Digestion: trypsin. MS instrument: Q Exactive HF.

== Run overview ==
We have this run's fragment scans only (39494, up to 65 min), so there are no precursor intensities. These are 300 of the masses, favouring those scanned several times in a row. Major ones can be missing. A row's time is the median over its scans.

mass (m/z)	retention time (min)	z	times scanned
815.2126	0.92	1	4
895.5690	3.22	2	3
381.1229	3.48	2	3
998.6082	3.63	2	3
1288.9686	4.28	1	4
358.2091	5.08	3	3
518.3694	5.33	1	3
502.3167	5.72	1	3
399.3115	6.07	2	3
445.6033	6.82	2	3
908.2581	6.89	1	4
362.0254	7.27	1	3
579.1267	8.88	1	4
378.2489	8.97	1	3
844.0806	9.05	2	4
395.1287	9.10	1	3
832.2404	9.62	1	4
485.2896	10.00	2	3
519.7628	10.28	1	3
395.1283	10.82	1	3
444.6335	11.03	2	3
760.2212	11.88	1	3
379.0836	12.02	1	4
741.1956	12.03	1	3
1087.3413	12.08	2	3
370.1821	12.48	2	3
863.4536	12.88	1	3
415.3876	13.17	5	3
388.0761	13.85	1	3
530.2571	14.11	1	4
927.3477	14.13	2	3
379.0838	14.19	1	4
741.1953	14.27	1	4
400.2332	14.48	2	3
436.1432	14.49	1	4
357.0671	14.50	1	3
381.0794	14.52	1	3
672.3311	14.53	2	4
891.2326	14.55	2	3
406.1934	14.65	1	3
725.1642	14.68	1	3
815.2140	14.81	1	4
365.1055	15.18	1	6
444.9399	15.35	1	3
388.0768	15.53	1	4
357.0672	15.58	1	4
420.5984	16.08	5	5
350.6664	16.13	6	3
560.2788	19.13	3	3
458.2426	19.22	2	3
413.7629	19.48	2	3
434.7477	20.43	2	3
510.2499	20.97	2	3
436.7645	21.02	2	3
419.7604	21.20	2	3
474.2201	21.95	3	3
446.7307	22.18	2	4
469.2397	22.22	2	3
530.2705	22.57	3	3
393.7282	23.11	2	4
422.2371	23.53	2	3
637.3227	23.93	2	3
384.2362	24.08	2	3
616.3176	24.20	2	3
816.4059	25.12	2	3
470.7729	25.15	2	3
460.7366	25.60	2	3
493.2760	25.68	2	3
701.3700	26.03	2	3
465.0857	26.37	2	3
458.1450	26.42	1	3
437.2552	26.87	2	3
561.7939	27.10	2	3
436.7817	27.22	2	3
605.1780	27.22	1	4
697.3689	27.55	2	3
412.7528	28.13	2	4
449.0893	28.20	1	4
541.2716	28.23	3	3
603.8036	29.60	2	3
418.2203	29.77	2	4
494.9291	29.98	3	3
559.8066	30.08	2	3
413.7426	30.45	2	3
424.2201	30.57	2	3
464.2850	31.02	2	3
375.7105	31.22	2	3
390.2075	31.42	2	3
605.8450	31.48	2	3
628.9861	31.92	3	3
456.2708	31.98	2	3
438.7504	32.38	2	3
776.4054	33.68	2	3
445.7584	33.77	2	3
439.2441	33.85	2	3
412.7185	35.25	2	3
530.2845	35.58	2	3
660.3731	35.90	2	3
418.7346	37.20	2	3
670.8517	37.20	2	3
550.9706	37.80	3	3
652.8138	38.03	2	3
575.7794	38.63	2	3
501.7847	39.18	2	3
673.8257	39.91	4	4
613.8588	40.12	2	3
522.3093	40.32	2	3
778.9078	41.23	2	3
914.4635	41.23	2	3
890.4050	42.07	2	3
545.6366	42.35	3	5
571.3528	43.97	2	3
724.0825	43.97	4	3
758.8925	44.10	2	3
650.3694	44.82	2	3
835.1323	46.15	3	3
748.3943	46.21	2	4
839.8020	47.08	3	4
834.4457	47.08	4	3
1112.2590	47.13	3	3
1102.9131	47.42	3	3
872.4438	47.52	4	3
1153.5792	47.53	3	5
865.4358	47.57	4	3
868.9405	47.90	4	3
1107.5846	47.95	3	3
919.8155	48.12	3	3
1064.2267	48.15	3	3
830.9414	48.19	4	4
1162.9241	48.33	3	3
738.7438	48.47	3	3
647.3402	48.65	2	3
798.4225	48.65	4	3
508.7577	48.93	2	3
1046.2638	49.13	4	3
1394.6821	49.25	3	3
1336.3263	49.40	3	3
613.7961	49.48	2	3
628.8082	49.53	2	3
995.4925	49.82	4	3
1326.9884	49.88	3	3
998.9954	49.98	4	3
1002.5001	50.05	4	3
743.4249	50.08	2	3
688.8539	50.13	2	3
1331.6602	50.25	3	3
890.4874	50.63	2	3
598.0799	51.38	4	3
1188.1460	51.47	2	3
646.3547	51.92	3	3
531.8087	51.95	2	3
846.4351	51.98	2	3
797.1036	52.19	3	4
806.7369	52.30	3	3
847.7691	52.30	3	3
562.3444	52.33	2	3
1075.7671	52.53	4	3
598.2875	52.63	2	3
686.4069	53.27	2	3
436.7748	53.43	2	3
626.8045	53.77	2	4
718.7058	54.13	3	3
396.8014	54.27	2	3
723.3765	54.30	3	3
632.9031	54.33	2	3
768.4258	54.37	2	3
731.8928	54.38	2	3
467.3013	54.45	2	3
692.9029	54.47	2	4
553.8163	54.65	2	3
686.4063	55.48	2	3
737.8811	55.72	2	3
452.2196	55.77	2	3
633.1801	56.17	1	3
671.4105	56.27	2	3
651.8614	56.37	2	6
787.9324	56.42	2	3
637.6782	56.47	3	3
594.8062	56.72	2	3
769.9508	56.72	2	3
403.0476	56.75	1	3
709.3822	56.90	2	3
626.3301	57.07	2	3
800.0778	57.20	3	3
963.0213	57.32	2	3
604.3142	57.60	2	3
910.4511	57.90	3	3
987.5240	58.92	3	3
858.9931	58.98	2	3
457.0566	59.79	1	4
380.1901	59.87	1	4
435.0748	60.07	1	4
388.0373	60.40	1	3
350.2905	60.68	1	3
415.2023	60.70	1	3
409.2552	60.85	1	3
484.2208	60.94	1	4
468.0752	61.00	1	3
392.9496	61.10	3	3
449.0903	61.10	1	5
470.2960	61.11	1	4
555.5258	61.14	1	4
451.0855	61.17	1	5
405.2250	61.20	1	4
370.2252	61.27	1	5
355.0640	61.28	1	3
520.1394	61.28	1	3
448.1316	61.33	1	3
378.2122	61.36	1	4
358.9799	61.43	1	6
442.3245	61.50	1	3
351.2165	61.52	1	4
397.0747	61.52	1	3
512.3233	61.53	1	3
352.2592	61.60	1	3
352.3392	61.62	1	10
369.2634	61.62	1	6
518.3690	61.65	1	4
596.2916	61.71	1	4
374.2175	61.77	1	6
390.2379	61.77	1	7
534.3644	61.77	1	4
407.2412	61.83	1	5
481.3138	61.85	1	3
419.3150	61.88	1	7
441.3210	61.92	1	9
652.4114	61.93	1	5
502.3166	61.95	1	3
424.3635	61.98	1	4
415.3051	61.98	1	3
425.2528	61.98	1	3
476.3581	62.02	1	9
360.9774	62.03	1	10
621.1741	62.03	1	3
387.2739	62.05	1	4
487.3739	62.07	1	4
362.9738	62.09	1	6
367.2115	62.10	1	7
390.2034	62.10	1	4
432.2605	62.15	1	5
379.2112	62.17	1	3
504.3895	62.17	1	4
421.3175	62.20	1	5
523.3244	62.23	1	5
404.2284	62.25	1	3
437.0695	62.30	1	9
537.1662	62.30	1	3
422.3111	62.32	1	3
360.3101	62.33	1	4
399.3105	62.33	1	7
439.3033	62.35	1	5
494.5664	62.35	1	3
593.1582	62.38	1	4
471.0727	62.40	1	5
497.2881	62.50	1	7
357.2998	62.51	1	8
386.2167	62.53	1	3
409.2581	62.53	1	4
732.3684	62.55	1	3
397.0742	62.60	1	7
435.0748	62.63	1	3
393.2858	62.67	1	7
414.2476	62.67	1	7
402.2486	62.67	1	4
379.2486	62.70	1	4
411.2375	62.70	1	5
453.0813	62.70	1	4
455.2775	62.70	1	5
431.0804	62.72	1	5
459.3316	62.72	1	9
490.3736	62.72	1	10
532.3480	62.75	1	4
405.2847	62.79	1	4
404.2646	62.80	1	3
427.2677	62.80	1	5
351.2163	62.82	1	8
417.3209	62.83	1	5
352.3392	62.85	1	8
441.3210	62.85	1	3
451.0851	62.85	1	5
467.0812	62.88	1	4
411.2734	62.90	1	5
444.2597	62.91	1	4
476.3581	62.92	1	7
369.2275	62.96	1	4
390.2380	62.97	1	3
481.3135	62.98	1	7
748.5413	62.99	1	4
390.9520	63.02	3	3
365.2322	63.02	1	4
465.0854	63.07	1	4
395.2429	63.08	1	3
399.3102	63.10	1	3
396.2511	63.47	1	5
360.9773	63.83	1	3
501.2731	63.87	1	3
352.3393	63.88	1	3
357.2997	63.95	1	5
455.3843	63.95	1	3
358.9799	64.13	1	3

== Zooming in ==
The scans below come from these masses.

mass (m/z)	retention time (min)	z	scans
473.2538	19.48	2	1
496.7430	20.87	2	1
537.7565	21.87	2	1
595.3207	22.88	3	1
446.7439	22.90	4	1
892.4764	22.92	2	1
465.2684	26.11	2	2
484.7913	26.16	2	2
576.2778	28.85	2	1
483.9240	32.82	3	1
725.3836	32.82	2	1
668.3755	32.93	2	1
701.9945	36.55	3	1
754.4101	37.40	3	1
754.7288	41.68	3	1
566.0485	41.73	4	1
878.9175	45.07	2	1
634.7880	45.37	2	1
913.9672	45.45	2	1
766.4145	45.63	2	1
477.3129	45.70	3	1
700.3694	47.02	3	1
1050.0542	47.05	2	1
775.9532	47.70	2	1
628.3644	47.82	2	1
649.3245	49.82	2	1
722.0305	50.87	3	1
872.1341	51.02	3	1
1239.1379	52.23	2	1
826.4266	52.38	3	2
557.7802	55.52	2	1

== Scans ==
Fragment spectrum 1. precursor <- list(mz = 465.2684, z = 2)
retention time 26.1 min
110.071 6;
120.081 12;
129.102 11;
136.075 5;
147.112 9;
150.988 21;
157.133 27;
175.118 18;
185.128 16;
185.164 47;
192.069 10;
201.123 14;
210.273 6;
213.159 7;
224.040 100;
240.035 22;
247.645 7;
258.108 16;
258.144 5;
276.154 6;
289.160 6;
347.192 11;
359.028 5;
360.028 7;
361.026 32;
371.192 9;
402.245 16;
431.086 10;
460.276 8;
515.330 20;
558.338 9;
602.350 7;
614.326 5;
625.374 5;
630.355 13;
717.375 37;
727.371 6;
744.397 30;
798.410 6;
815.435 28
Sequence: LVDAALAEK
ID confidence: 0.99
Matched peaks: 129.10 is y(1)-H2O+, 147.11 is y(1)+, 185.16 is a(2)+, 213.16 is b(2)+, 258.11 is internal-DAA, 258.14 is y(2)-H2O+, 276.15 is y(2)+, 347.19 is y(3)+, 371.19 is internal-DAAL, 460.28 is y(4)+, 602.35 is y(6)+, 717.38 is y(7)+

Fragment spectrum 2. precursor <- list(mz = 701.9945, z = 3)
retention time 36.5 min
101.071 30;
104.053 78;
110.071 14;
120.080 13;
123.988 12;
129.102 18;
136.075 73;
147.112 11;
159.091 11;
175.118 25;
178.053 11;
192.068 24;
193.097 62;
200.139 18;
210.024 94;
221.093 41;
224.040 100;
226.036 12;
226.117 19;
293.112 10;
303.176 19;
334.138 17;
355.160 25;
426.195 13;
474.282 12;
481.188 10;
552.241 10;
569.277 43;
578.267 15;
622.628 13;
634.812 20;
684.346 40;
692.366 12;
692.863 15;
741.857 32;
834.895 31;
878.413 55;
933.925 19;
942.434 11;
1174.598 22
Sequence: GYQSWDVISMRPDHEQR
ID confidence: 0.99
Matched peaks: 101.07 is imm. Q, 104.05 is imm. M, 110.07 is imm. H, 136.08 is imm. Y, 159.09 is imm. W, 175.12 is y(1)+, 193.10 is a(2)+, 221.09 is b(2)+, 303.18 is y(2)+, 334.14 is y(5)-NH3++, 569.28 is y(4)+, 578.27 is y(9)++, 634.81 is y(10)++, 684.35 is y(11)++, 741.86 is y(12)++, 834.90 is y(13)++, 878.41 is y(14)++, 933.93 is y(15)-NH3++, 942.43 is y(15)++

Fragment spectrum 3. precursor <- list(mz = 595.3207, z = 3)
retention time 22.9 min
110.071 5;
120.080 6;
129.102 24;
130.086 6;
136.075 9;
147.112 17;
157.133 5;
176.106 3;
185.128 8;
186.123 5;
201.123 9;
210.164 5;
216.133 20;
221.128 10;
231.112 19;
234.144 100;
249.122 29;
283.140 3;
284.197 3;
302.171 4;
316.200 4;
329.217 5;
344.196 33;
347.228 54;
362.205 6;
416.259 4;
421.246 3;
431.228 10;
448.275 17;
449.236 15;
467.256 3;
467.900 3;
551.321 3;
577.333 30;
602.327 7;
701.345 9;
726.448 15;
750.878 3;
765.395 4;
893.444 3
Sequence: IAVVHDKQQYGEGLAR
ID confidence: 0.90
Matched peaks: 110.07 is imm. H, 136.08 is imm. Y, 157.13 is a(2)+, 185.13 is b(2)+, 284.20 is b(3)+, 416.26 is y(4)+, 602.33 is y(6)+, 701.35 is y(12)++, 750.88 is y(13)++, 765.40 is y(7)+, 893.44 is y(8)+

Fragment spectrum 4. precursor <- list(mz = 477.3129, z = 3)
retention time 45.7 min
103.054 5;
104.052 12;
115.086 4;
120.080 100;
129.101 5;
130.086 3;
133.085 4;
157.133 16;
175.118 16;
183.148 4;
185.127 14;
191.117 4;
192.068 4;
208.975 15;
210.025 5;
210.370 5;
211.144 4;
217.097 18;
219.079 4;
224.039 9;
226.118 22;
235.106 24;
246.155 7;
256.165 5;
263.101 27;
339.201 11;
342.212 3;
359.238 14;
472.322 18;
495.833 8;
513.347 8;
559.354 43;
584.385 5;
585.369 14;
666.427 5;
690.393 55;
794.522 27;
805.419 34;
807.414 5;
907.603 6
Sequence: ALLPQLPIAPLRK
ID confidence: 0.90
Matched peaks: 129.10 is y(1)-H2O+, 130.09 is y(1)-NH3+, 157.13 is a(2)+, 185.13 is b(2)+, 513.35 is y(4)+, 584.39 is y(5)+, 794.52 is y(7)+, 907.60 is y(8)+
Probably co-isolated: FDMSLLAR, 2+, precursor 476.75. Ions: 175.12 is y(1)+, 246.16 is y(2)+, 263.10 is b(2)+, 359.24 is y(3)+, 472.32 is y(4)+, 559.35 is y(5)+, 690.39 is y(6)+, 805.42 is y(7)+

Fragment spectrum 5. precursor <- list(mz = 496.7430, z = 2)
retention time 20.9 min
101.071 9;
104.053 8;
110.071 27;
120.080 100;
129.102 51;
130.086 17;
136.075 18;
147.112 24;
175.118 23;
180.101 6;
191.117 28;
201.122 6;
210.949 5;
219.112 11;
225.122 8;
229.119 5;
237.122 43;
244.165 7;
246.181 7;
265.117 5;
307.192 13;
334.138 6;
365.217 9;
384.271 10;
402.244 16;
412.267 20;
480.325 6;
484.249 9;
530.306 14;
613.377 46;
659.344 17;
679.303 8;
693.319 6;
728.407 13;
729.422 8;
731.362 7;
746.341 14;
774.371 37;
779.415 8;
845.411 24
Sequence: FADEQGVAR
ID confidence: 0.99
Matched peaks: 101.07 is imm. Q, 120.08 is imm. F, 175.12 is y(1)+, 191.12 is a(2)+, 219.11 is b(2)+, 334.14 is b(3)+, 402.24 is y(4)+, 530.31 is y(5)+, 659.34 is y(6)+, 774.37 is y(7)+, 845.41 is y(8)+

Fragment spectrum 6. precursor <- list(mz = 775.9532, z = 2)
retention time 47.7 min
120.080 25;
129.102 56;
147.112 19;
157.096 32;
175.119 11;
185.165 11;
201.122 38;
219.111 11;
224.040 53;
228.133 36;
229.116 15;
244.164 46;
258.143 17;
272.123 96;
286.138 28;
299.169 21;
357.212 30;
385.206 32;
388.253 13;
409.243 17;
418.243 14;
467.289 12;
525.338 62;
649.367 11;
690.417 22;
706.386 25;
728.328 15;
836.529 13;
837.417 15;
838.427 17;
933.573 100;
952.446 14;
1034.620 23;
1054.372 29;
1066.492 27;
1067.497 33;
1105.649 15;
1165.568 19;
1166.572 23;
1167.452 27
Sequence: GGIAFATPPTIPLAPK
ID confidence: 0.99
Matched peaks: 120.08 is imm. F, 129.10 is y(1)-H2O+, 147.11 is y(1)+, 228.13 is b(3)+, 244.16 is y(2)+, 299.17 is b(4)+, 409.24 is internal-PPTI, 467.29 is y(9)++, 525.34 is y(5)+, 933.57 is y(9)+, 1034.62 is y(10)+, 1105.65 is y(11)+
Probably co-isolated: GVDIVNDMGGGFLQK, 2+, precursor 775.38. Ions: 157.10 is b(2)+, 272.12 is b(3)+, 385.21 is b(4)+, 388.25 is y(3)+, 649.37 is y(6)+, 706.39 is y(7)+, 952.45 is y(9)+, 1066.49 is y(10)+, 1165.57 is y(11)+

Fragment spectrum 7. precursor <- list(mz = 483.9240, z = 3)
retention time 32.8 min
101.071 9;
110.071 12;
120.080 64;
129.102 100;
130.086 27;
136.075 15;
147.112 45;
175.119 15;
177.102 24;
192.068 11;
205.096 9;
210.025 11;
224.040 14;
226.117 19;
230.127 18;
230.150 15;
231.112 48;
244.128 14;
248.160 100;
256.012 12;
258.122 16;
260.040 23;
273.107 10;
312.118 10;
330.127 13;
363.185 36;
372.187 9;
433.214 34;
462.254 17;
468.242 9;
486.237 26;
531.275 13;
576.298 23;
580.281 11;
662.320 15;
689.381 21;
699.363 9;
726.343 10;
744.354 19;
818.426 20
Sequence: QFLDKELNVDTK
ID confidence: 0.99
Matched peaks: 101.07 is a(1)+, 120.08 is imm. F, 129.10 is y(1)-H2O+, 130.09 is y(1)-NH3+, 147.11 is y(1)+, 230.15 is y(2)-H2O+, 244.13 is internal-DK, 248.16 is y(2)+, 258.12 is b(2)-H2O+, 363.19 is y(3)+, 372.19 is b(3)-NH3+, 462.25 is y(4)+, 486.24 is b(4)-H2O+, 531.28 is y(9)++, 576.30 is y(5)+, 689.38 is y(6)+, 744.35 is b(6)-NH3+, 818.43 is y(7)+

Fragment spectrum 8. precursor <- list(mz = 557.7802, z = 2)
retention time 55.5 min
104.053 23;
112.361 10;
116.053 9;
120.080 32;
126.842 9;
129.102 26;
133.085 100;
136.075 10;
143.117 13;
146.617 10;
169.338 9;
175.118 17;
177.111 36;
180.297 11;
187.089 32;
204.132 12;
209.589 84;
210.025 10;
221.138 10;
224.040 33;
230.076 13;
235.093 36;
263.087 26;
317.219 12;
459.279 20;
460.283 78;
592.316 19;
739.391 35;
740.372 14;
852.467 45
Sequence: MMIFNVFGR
ID confidence: 0.80
Could also be: something else, probability 0.20
Matched peaks: 104.05 is imm. M, 120.08 is imm. F, 175.12 is y(1)+, 235.09 is a(2)+, 263.09 is b(2)+, 592.32 is y(5)+, 852.47 is y(7)+

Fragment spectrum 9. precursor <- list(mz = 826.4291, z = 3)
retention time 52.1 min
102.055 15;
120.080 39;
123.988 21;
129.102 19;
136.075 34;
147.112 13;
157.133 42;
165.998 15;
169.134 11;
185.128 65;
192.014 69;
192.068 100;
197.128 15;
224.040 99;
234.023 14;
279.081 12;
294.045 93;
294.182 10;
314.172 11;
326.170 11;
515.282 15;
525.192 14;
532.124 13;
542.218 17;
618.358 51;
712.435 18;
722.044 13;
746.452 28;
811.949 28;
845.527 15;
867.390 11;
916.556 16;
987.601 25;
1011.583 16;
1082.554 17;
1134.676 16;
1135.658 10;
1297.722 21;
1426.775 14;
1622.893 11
Sequence: LAEPSENNPVEYFAAVKPNLFK
ID confidence: 0.99
Matched peaks: 102.06 is imm. E, 120.08 is imm. F, 129.10 is y(1)-H2O+, 136.08 is imm. Y, 147.11 is y(1)+, 157.13 is a(2)+, 169.13 is internal-PV-CO, 185.13 is b(2)+, 197.13 is internal-PV, 294.18 is y(2)+, 314.17 is b(3)+, 326.17 is internal-PVE, 542.22 is internal-PSENN, 618.36 is y(5)+, 722.04 is y(19)+++, 746.45 is y(6)+, 811.95 is y(14)++, 845.53 is y(7)+, 916.56 is y(8)+, 987.60 is y(9)+, 1082.55 is y(19)++, 1134.68 is y(10)+, 1297.72 is y(11)+, 1426.78 is y(12)+, 1622.89 is y(14)+

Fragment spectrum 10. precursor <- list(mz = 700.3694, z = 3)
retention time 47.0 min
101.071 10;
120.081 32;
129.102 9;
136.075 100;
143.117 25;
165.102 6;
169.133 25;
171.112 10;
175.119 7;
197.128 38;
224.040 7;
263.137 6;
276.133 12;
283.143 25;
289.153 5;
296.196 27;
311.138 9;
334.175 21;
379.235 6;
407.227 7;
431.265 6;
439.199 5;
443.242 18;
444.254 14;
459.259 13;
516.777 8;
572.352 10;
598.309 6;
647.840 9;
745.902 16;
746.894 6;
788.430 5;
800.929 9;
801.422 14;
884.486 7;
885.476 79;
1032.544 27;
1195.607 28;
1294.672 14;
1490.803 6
Sequence: GIYFQPVVYFPSEKPTAR
ID confidence: 0.99
Matched peaks: 101.07 is imm. Q, 120.08 is imm. F, 136.08 is imm. Y, 143.12 is a(2)+, 165.10 is y(3)-H2O++, 169.13 is internal-PV-CO, 171.11 is b(2)+, 175.12 is y(1)+, 197.13 is internal-PV, 263.14 is internal-VY, 276.13 is internal-FQ, 283.14 is internal-YF-CO, 296.20 is internal-PVV, 311.14 is internal-YF, 334.18 is b(3)+, 439.20 is internal-YFQ, 443.24 is y(8)++, 444.25 is y(4)+, 459.26 is internal-PVVY, 516.78 is y(9)++, 572.35 is y(5)+, 598.31 is y(10)++, 647.84 is y(11)++, 745.90 is y(13)++, 788.43 is y(7)+, 800.93 is y(14)-H2O++, 801.42 is y(14)-NH3++, 885.48 is y(8)+, 1032.54 is y(9)+, 1195.61 is y(10)+, 1294.67 is y(11)+, 1490.80 is y(13)+

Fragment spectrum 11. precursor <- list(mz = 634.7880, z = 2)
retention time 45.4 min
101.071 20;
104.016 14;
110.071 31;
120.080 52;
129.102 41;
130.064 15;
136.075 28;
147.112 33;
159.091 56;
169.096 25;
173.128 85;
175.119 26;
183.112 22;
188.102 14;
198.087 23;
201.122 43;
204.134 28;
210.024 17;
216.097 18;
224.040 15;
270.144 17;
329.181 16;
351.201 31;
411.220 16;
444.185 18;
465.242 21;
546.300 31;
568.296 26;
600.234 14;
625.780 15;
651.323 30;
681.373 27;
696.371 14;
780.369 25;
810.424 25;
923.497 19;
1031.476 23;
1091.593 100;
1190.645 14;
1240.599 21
Sequence: QSSWEWNFGK
ID confidence: 0.99
Matched peaks: 101.07 is a(1)+, 120.08 is imm. F, 129.10 is y(1)-H2O+, 147.11 is y(1)+, 159.09 is imm. W, 188.10 is a(2)+, 198.09 is b(2)-H2O+, 204.13 is y(2)+, 216.10 is b(2)+, 351.20 is y(3)+, 465.24 is y(4)+, 600.23 is b(5)-H2O+, 625.78 is parent-H2O++, 651.32 is y(5)+, 780.37 is y(6)+
Probably co-isolated: ISSVQSIVPALEIANAHR, 3+, precursor 635.69. Ions: 175.12 is y(1)+, 201.12 is b(2)+, 568.30 is y(5)+, 681.37 is y(6)+, 810.42 is y(7)+, 923.50 is y(8)+, 1091.59 is y(10)+

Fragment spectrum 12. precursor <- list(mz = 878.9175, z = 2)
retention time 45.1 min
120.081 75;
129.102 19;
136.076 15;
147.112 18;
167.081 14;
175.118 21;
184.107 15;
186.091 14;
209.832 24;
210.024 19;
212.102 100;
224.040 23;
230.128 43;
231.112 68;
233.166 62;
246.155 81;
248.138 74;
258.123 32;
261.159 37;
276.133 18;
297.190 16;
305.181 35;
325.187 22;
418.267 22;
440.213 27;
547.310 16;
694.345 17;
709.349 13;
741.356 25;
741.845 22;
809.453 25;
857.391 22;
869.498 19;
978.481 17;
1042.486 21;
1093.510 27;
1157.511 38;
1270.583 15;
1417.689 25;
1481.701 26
Sequence: QFPNIDNAYM(+15.99)ELGTK
ID confidence: 0.99
Matched peaks: 120.08 is imm. F, 129.10 is y(1)-H2O+, 136.08 is imm. Y, 147.11 is y(1)+, 248.14 is a(2)+, 258.12 is b(2)-H2O+, 276.13 is b(2)+, 305.18 is y(3)+, 325.19 is internal-PNI, 418.27 is y(4)+, 440.21 is internal-PNID, 547.31 is y(5)+, 694.35 is y(6)+, 709.35 is y(13)-CH4SO++, 741.36 is y(13)++, 857.39 is y(7)+, 978.48 is y(9)-CH4SO+, 1042.49 is y(9)+, 1093.51 is y(10)-CH4SO+, 1157.51 is y(10)+, 1270.58 is y(11)+, 1417.69 is y(13)-CH4SO+, 1481.70 is y(13)+

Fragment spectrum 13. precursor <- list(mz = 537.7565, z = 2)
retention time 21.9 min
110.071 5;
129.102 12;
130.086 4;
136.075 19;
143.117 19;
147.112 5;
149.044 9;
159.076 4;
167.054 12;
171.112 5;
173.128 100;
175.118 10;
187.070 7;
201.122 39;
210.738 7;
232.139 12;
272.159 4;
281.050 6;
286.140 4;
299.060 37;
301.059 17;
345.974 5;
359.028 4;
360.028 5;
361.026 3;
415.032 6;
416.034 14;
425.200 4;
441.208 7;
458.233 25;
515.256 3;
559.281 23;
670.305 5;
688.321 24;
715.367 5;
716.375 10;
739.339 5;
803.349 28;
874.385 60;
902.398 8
Sequence: ASEESLADPR
ID confidence: 0.70
Could also be: something else, probability 0.30
Matched peaks: 159.08 is b(2)+, 175.12 is y(1)+, 441.21 is y(4)-NH3+, 458.23 is y(4)+, 670.31 is b(7)-H2O+

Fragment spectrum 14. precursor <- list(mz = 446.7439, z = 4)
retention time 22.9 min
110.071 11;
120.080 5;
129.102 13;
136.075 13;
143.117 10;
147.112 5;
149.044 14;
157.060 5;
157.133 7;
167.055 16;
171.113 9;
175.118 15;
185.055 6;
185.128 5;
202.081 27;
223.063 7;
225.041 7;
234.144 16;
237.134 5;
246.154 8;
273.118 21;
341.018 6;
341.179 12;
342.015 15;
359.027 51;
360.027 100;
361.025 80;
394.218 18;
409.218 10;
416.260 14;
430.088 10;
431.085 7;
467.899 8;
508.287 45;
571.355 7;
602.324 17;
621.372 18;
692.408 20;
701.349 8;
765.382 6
Same neutral mass as scan 3, in a different charge state and at about the same time. Shared peaks include that scan's b(2)+, y(4)+, y(6)+, y(7)+ and y(12)++.
Sequence: IAVVHDKQQYGEGLAR
ID confidence: 0.90
Matched peaks: 110.07 is imm. H, 136.08 is imm. Y, 157.13 is a(2)+, 175.12 is y(1)+, 185.13 is b(2)+, 246.15 is y(2)+, 416.26 is y(4)+, 467.90 is y(12)+++, 602.32 is y(6)+, 701.35 is y(12)++, 765.38 is y(7)+

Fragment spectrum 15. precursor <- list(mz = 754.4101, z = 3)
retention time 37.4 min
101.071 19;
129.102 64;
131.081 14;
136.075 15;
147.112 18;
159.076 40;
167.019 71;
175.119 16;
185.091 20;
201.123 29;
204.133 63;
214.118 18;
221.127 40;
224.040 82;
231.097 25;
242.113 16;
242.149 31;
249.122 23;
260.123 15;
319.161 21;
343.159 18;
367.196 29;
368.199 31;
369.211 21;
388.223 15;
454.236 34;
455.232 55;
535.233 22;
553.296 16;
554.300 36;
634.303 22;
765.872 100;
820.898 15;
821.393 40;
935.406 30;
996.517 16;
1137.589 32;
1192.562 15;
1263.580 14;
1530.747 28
Sequence: TFLQQHQIKPETYYPIVR
ID confidence: 0.60
Could also be: something else, probability 0.40
Matched peaks: 101.07 is imm. Q, 136.08 is imm. Y, 175.12 is y(1)+, 221.13 is a(2)+, 249.12 is b(2)+, 554.30 is b(9)-NH3++, 996.52 is b(8)+, 1137.59 is y(9)+
Probably co-isolated: TGTTELQPGLAEKWDVSEDGK, 3+, precursor 754.37. Ions: 147.11 is y(1)+, 159.08 is b(2)+, 204.13 is y(2)+, 260.12 is b(3)+, 319.16 is y(3)+, 535.23 is y(5)+, 634.30 is y(6)+, 935.41 is y(8)+, 1263.58 is y(11)+, 1530.75 is y(14)+

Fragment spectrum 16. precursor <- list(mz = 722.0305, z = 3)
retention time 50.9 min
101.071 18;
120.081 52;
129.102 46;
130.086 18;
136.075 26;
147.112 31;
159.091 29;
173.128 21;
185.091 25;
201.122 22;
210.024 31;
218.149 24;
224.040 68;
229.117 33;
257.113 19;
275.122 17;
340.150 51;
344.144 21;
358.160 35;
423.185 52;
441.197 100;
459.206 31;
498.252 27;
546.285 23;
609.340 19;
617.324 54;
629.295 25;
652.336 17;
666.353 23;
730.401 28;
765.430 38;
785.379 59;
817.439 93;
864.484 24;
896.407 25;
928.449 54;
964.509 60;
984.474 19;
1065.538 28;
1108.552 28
Sequence: KYNLFVVEDAAQGVMSTYK at M+1
ID confidence: 0.99
Matched peaks: 101.07 is imm. Q, 120.08 is imm. F, 129.10 is y(1)-H2O+, 130.09 is y(1)-NH3+, 136.08 is imm. Y, 147.11 is y(1)+, 344.14 is internal-VED, 498.25 is y(4)+, 546.29 is b(9)-NH3++, 629.30 is y(5)+, 666.35 is b(5)+, 765.43 is b(6)+, 785.38 is y(7)+, 864.48 is b(7)+, 896.41 is y(8)-NH3+, 984.47 is y(9)+, 1108.55 is b(9)+

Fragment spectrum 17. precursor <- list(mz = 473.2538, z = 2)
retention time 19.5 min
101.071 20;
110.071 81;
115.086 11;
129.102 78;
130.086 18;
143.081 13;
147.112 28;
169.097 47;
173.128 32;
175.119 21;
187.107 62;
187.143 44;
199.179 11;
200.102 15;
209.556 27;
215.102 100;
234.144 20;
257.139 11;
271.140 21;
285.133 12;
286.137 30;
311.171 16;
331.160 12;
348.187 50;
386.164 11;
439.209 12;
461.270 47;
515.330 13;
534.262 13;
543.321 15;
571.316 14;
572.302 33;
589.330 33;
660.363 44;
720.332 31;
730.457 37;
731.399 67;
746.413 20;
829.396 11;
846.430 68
Sequence: VDAAQLNSK
ID confidence: 0.99
Matched peaks: 101.07 is imm. Q, 115.09 is internal-AA-CO, 129.10 is y(1)-H2O+, 130.09 is y(1)-NH3+, 143.08 is internal-AA, 147.11 is y(1)+, 187.11 is a(2)+, 200.10 is internal-AQ, 215.10 is b(2)+, 234.14 is y(2)+, 271.14 is internal-AAQ, 286.14 is b(3)+, 331.16 is y(3)-NH3+, 348.19 is y(3)+, 386.16 is internal-DAAQ, 461.27 is y(4)+, 571.32 is y(5)-H2O+, 572.30 is y(5)-NH3+, 589.33 is y(5)+, 660.36 is y(6)+, 731.40 is y(7)+, 829.40 is y(8)-NH3+, 846.43 is y(8)+

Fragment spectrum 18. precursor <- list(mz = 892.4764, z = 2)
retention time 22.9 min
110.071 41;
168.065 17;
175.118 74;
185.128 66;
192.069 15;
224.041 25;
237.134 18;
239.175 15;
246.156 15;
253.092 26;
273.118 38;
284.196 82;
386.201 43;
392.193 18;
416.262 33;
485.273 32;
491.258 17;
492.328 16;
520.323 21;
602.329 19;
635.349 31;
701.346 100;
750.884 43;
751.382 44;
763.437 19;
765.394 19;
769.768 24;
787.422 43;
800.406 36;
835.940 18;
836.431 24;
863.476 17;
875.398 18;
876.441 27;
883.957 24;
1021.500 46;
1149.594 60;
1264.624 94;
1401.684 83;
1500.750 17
Same neutral mass as scan 3, at another charge and at about the same time. Shared peaks include scan 3's b(2)+, b(3)+, y(4)+, y(6)+, y(7)+, y(12)++ and y(13)++.
Sequence: IAVVHDKQQYGEGLAR
ID confidence: 0.99
Matched peaks: 110.07 is imm. H, 175.12 is y(1)+, 185.13 is b(2)+, 237.13 is internal-VH, 246.16 is y(2)+, 253.09 is internal-HD, 284.20 is b(3)+, 416.26 is y(4)+, 492.33 is a(5)+, 520.32 is b(5)+, 602.33 is y(6)+, 635.35 is b(6)+, 701.35 is y(12)++, 750.88 is y(13)++, 751.38 is y(13)++ iso1, 763.44 is b(7)+, 765.39 is y(7)+, 800.41 is y(14)++, 835.94 is y(15)++, 883.96 is parent-NH3++, 1021.50 is y(9)+, 1149.59 is y(10)+, 1264.62 is y(11)+, 1401.68 is y(12)+, 1500.75 is y(13)+

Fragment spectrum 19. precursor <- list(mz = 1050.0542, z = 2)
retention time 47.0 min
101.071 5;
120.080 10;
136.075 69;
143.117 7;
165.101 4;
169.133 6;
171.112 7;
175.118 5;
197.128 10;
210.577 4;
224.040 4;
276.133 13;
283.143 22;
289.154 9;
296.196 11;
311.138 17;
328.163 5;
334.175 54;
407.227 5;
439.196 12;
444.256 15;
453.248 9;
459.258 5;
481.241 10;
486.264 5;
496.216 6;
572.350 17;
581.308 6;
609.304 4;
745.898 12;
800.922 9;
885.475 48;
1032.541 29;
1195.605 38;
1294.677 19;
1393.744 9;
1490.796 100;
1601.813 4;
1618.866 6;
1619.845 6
Same neutral mass as scan 10, at another charge and at about the same time. The peaks in common include that scan's y(4)+, y(5)+, y(8)+, y(9)+, y(10)+, y(11)+, y(13)+ and y(13)++.
Sequence: GIYFQPVVYFPSEKPTAR
ID confidence: 0.99
Matched peaks: 101.07 is imm. Q, 120.08 is imm. F, 136.08 is imm. Y, 143.12 is a(2)+, 169.13 is internal-PV-CO, 171.11 is b(2)+, 175.12 is y(1)+, 197.13 is internal-PV, 276.13 is internal-FQ, 283.14 is internal-YF-CO, 296.20 is internal-PVV, 311.14 is internal-YF, 334.18 is b(3)+, 439.20 is internal-YFQ, 444.26 is y(4)+, 453.25 is a(4)+, 459.26 is internal-PVVY, 481.24 is b(4)+, 572.35 is y(5)+, 581.31 is a(5)+, 609.30 is b(5)+, 745.90 is y(13)++, 800.92 is y(14)-H2O++, 885.48 is y(8)+, 1032.54 is y(9)+, 1195.61 is y(10)+, 1294.68 is y(11)+, 1393.74 is y(12)+, 1490.80 is y(13)+, 1601.81 is y(14)-NH3+, 1618.87 is y(14)+

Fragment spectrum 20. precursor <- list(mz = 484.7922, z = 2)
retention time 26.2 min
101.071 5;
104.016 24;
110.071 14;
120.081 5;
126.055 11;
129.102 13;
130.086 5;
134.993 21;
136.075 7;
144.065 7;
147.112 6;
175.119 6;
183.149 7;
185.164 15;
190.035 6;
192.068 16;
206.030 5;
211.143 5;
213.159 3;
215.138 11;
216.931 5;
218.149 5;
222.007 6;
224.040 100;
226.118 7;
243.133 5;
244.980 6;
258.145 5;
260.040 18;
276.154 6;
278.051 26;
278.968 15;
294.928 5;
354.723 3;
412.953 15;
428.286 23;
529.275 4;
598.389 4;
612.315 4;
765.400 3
Sequence: LEQAVPLAK
ID confidence: 0.90
Matched peaks: 101.07 is imm. Q, 129.10 is y(1)-H2O+, 130.09 is y(1)-NH3+, 147.11 is y(1)+, 215.14 is a(2)+, 218.15 is y(2)+, 243.13 is b(2)+, 428.29 is y(4)+, 598.39 is y(6)+

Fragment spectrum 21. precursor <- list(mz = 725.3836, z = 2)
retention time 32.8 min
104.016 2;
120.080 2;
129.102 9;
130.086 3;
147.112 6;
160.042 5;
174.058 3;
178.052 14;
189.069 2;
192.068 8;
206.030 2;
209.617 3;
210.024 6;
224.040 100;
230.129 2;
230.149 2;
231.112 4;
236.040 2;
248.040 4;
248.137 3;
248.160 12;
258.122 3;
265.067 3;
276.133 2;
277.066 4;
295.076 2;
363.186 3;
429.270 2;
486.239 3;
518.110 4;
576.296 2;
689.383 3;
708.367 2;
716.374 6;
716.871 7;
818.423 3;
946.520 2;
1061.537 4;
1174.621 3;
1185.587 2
Same neutral mass as scan 7, at another charge and at about the same time. The peaks in common include scan 7's y(1)+, y(2)+, y(3)+, y(5)+, y(6)+ and y(7)+.
Sequence: QFLDKELNVDTK
ID confidence: 0.99
Matched peaks: 120.08 is imm. F, 129.10 is y(1)-H2O+, 130.09 is y(1)-NH3+, 147.11 is y(1)+, 230.15 is y(2)-H2O+, 248.14 is a(2)+, 248.16 is y(2)+, 258.12 is b(2)-H2O+, 276.13 is b(2)+, 363.19 is y(3)+, 486.24 is b(4)-H2O+, 576.30 is y(5)+, 689.38 is y(6)+, 716.37 is parent-H2O++, 716.87 is parent-NH3++, 818.42 is y(7)+, 946.52 is y(8)+, 1061.54 is y(9)+, 1174.62 is y(10)+, 1185.59 is b(10)-NH3+

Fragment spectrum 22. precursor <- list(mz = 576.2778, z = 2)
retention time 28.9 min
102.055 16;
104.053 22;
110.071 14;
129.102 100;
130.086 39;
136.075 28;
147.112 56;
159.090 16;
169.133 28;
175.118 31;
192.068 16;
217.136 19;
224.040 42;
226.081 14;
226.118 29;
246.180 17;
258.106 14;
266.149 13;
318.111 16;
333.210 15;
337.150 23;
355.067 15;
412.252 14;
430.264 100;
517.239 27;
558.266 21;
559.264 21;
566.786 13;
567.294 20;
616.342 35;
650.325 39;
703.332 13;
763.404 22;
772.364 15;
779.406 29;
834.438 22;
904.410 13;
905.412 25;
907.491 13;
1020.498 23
Sequence: MGEALSQYPR
ID confidence: 0.99
Matched peaks: 102.06 is imm. E, 104.05 is imm. M, 136.08 is imm. Y, 175.12 is y(1)+, 318.11 is b(3)+, 650.33 is y(5)+, 763.40 is y(6)+, 834.44 is y(7)+, 1020.50 is y(9)+
Probably co-isolated: ENKYWPSVK, 2+, precursor 575.80. Ions: 147.11 is y(1)+, 246.18 is y(2)+, 333.21 is y(3)+, 430.26 is y(4)+, 616.34 is y(5)+, 779.41 is y(6)+, 905.41 is b(7)+

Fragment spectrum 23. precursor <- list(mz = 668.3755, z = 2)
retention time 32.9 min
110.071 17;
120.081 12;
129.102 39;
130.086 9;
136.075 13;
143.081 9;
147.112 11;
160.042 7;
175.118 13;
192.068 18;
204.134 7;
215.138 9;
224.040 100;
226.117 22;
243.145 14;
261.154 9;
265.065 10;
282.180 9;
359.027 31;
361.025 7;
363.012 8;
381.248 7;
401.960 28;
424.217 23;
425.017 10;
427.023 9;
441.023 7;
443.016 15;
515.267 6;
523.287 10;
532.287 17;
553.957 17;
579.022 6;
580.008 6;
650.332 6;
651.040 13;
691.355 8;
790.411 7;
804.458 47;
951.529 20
Sequence: AANKFPAIVYGGK
ID confidence: 0.99
Matched peaks: 120.08 is imm. F, 129.10 is y(1)-H2O+, 130.09 is y(1)-NH3+, 136.08 is imm. Y, 143.08 is b(2)+, 147.11 is y(1)+, 204.13 is y(2)+, 243.15 is y(3)-H2O+, 261.15 is y(3)+, 282.18 is internal-PAI, 381.25 is internal-PAIV, 424.22 is y(4)+, 523.29 is y(5)+, 532.29 is b(5)+, 804.46 is y(8)+, 951.53 is y(9)+

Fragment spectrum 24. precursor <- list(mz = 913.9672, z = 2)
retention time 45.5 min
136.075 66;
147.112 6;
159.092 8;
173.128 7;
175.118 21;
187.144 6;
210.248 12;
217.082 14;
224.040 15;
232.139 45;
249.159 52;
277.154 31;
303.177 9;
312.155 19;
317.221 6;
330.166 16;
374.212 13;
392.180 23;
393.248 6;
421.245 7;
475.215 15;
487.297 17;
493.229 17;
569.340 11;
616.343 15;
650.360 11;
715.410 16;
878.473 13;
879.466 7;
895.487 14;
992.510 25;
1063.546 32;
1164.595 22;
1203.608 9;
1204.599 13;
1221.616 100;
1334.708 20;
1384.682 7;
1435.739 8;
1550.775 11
Sequence: YLDTLGTANYVELAQR
ID confidence: 0.99
Matched peaks: 136.08 is imm. Y, 175.12 is y(1)+, 217.08 is internal-DT, 249.16 is a(2)+, 277.15 is b(2)+, 303.18 is y(2)+, 312.16 is internal-LDT-H2O, 330.17 is internal-LDT, 374.21 is y(3)+, 392.18 is b(3)+, 475.22 is b(4)-H2O+, 487.30 is y(4)+, 493.23 is b(4)+, 616.34 is y(5)+, 715.41 is y(6)+, 878.47 is y(7)+, 992.51 is y(8)+, 1063.55 is y(9)+, 1164.60 is y(10)+, 1203.61 is y(11)-H2O+, 1204.60 is y(11)-NH3+, 1221.62 is y(11)+, 1334.71 is y(12)+, 1435.74 is y(13)+, 1550.78 is y(14)+

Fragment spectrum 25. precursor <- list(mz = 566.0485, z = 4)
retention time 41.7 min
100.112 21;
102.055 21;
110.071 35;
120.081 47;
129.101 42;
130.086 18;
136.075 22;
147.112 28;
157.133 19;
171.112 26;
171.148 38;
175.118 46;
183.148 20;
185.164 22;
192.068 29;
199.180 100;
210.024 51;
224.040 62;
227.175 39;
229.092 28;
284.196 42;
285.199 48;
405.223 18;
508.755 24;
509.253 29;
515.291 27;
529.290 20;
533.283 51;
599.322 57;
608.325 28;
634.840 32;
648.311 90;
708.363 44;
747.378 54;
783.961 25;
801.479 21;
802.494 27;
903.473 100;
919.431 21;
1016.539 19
Sequence: EALHIVHSGIASAEVVDQVMR
ID confidence: 0.90
Matched peaks: 102.06 is a(1)+, 110.07 is imm. H, 175.12 is y(1)+, 405.22 is y(3)+, 529.29 is b(10)++, 533.28 is y(4)+, 599.32 is b(12)-H2O++, 608.33 is b(12)++, 634.84 is b(13)-H2O++, 648.31 is y(5)+, 708.36 is b(14)++, 747.38 is y(6)+

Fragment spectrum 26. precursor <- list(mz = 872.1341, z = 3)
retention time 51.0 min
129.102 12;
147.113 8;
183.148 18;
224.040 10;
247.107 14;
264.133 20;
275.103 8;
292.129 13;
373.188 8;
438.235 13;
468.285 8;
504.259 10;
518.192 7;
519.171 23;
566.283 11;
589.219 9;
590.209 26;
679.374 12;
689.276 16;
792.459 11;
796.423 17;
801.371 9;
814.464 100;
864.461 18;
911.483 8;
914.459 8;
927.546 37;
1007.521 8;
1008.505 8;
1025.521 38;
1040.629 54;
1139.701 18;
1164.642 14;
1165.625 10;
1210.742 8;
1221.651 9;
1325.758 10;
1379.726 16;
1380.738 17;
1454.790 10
Sequence: AGTPEKVDLNPIGTGPFQLLQYQK
ID confidence: 0.90
Matched peaks: 129.10 is y(1)-H2O+, 147.11 is y(1)+, 373.19 is internal-PFQ, 438.24 is y(3)+, 504.26 is b(10)-H2O++, 566.28 is y(4)+, 679.37 is y(5)+, 792.46 is y(6)+, 911.48 is b(9)+, 1007.52 is b(10)-H2O+, 1008.51 is b(10)-NH3+, 1025.52 is b(10)+, 1164.64 is y(9)+, 1221.65 is y(10)+, 1379.73 is y(12)+, 1380.74 is y(12)+ iso1

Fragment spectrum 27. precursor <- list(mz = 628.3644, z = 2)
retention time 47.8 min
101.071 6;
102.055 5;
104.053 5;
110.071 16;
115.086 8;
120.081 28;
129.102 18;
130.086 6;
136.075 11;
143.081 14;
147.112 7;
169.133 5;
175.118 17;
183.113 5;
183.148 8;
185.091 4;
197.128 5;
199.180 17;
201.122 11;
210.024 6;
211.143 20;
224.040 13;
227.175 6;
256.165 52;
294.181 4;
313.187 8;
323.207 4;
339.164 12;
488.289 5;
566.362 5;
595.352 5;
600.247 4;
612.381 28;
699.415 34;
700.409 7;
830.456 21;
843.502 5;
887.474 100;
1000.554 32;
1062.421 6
Sequence: AALLGMSPLLNR
ID confidence: 0.99
Matched peaks: 104.05 is imm. M, 115.09 is a(2)+, 143.08 is b(2)+, 175.12 is y(1)+, 183.15 is internal-PL-CO, 185.09 is internal-SP, 199.18 is internal-LL-CO, 211.14 is internal-PL, 227.18 is internal-LL, 256.17 is b(3)+, 595.35 is y(5)-NH3+, 612.38 is y(5)+, 699.42 is y(6)+, 830.46 is y(7)+, 887.47 is y(8)+, 1000.55 is y(9)+

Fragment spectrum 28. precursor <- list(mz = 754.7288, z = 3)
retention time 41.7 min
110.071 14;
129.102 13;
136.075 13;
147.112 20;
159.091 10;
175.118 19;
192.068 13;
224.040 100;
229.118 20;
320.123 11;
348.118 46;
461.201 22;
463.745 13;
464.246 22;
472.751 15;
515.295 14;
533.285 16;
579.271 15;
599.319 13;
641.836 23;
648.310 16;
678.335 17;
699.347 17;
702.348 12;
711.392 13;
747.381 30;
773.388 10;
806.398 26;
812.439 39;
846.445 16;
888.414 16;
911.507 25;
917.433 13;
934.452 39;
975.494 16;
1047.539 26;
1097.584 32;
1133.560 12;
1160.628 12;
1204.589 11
Sequence: EALHIVHSGIASAEVVDQVMR at M+1
ID confidence: 0.90
Matched peaks: 110.07 is imm. H, 175.12 is y(1)+, 463.75 is b(9)-H2O++, 464.25 is b(9)-H2O++ iso1, 472.75 is b(9)++, 533.29 is y(4)+, 599.32 is b(12)-H2O++, 648.31 is y(5)+, 747.38 is y(6)+, 846.45 is y(7)+, 975.49 is y(8)+, 1133.56 is y(10)+, 1204.59 is y(11)+

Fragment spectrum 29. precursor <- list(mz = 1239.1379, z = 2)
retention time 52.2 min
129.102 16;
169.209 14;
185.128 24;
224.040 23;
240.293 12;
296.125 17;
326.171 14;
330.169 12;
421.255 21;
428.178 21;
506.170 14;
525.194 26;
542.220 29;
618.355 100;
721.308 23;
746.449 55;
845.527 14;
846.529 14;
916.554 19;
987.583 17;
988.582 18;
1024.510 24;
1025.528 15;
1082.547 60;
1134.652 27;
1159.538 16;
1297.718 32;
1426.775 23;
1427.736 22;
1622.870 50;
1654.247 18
Same neutral mass as scan 9, in a different charge state and at about the same time. The peaks in common include scan 9's y(7)+, y(8)+, y(9)+, y(10)+, y(11)+, y(12)+, y(14)+ and y(19)++.
Sequence: LAEPSENNPVEYFAAVKPNLFK
ID confidence: 0.99
Matched peaks: 129.10 is y(1)-H2O+, 185.13 is b(2)+, 542.22 is internal-PSENN, 618.36 is y(5)+, 746.45 is y(6)+, 845.53 is y(7)+, 846.53 is y(7)+ iso1, 916.55 is y(8)+, 987.58 is y(9)+, 988.58 is y(9)+ iso1, 1025.53 is y(18)-NH3++, 1082.55 is y(19)++, 1134.65 is y(10)+, 1297.72 is y(11)+, 1426.78 is y(12)+, 1622.87 is y(14)+

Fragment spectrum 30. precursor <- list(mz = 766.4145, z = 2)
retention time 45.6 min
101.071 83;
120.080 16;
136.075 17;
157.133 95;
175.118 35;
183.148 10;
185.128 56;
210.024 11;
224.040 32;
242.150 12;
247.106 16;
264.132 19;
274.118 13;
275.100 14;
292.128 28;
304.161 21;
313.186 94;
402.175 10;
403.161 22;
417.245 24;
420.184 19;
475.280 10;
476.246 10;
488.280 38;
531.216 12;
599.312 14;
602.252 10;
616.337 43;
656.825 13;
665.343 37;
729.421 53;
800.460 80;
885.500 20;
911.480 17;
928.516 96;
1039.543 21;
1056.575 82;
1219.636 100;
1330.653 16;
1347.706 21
Sequence: AIQYQQALQALER
ID confidence: 0.99
Matched peaks: 101.07 is imm. Q, 136.08 is imm. Y, 157.13 is a(2)+, 175.12 is y(1)+, 185.13 is b(2)+, 242.15 is internal-IQ, 264.13 is internal-QY-CO, 292.13 is internal-QY, 304.16 is y(2)+, 313.19 is b(3)+, 417.25 is y(3)+, 420.18 is internal-QYQ, 476.25 is b(4)+, 488.28 is y(4)+, 599.31 is y(5)-NH3+, 616.34 is y(5)+, 665.34 is y(11)-H2O++, 729.42 is y(6)+, 800.46 is y(7)+, 928.52 is y(8)+, 1039.54 is y(9)-NH3+, 1056.58 is y(9)+, 1219.64 is y(10)+, 1347.71 is y(11)+

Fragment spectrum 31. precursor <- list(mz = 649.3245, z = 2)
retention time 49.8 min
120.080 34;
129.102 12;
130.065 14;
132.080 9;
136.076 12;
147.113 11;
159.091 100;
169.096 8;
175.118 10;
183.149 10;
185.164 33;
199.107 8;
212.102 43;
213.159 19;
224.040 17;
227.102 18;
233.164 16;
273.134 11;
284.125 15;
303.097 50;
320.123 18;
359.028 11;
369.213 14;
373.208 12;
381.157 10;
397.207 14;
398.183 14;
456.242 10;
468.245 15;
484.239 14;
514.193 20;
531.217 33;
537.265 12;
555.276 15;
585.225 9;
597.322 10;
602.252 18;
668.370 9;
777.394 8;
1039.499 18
Sequence: LVSPEGLAPNWD
ID confidence: 0.90
Matched peaks: 159.09 is imm. W, 185.16 is a(2)+, 213.16 is b(2)+, 284.13 is internal-PEG, 320.12 is y(2)+, 397.21 is internal-PEGL, 398.18 is internal-PNW, 468.25 is internal-PEGLA, 514.19 is y(4)-NH3+, 531.22 is y(4)+, 585.23 is y(5)-NH3+, 602.25 is y(5)+

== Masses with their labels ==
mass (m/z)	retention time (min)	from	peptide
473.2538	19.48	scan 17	VDAAQLNSK
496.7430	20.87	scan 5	FADEQGVAR
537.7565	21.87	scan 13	ASEESLADPR (uncertain)
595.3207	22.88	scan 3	IAVVHDKQQYGEGLAR
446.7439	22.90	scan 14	IAVVHDKQQYGEGLAR
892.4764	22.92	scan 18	IAVVHDKQQYGEGLAR
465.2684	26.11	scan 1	LVDAALAEK
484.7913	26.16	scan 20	LEQAVPLAK
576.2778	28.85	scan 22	MGEALSQYPR
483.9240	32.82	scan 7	QFLDKELNVDTK
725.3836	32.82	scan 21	QFLDKELNVDTK
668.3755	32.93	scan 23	AANKFPAIVYGGK
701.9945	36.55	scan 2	GYQSWDVISMRPDHEQR
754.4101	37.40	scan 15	TFLQQHQIKPETYYPIVR (uncertain)
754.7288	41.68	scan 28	EALHIVHSGIASAEVVDQVMR at M+1
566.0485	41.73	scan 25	EALHIVHSGIASAEVVDQVMR
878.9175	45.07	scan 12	QFPNIDNAYM(+15.99)ELGTK
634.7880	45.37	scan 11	QSSWEWNFGK
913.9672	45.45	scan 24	YLDTLGTANYVELAQR
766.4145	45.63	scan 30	AIQYQQALQALER
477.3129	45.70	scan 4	ALLPQLPIAPLRK
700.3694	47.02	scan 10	GIYFQPVVYFPSEKPTAR
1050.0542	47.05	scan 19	GIYFQPVVYFPSEKPTAR
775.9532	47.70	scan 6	GGIAFATPPTIPLAPK
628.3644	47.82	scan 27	AALLGMSPLLNR
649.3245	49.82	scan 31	LVSPEGLAPNWD
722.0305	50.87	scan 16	KYNLFVVEDAAQGVMSTYK at M+1
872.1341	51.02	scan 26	AGTPEKVDLNPIGTGPFQLLQYQK
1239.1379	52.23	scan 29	LAEPSENNPVEYFAAVKPNLFK
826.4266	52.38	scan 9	LAEPSENNPVEYFAAVKPNLFK
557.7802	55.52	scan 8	MMIFNVFGR (uncertain)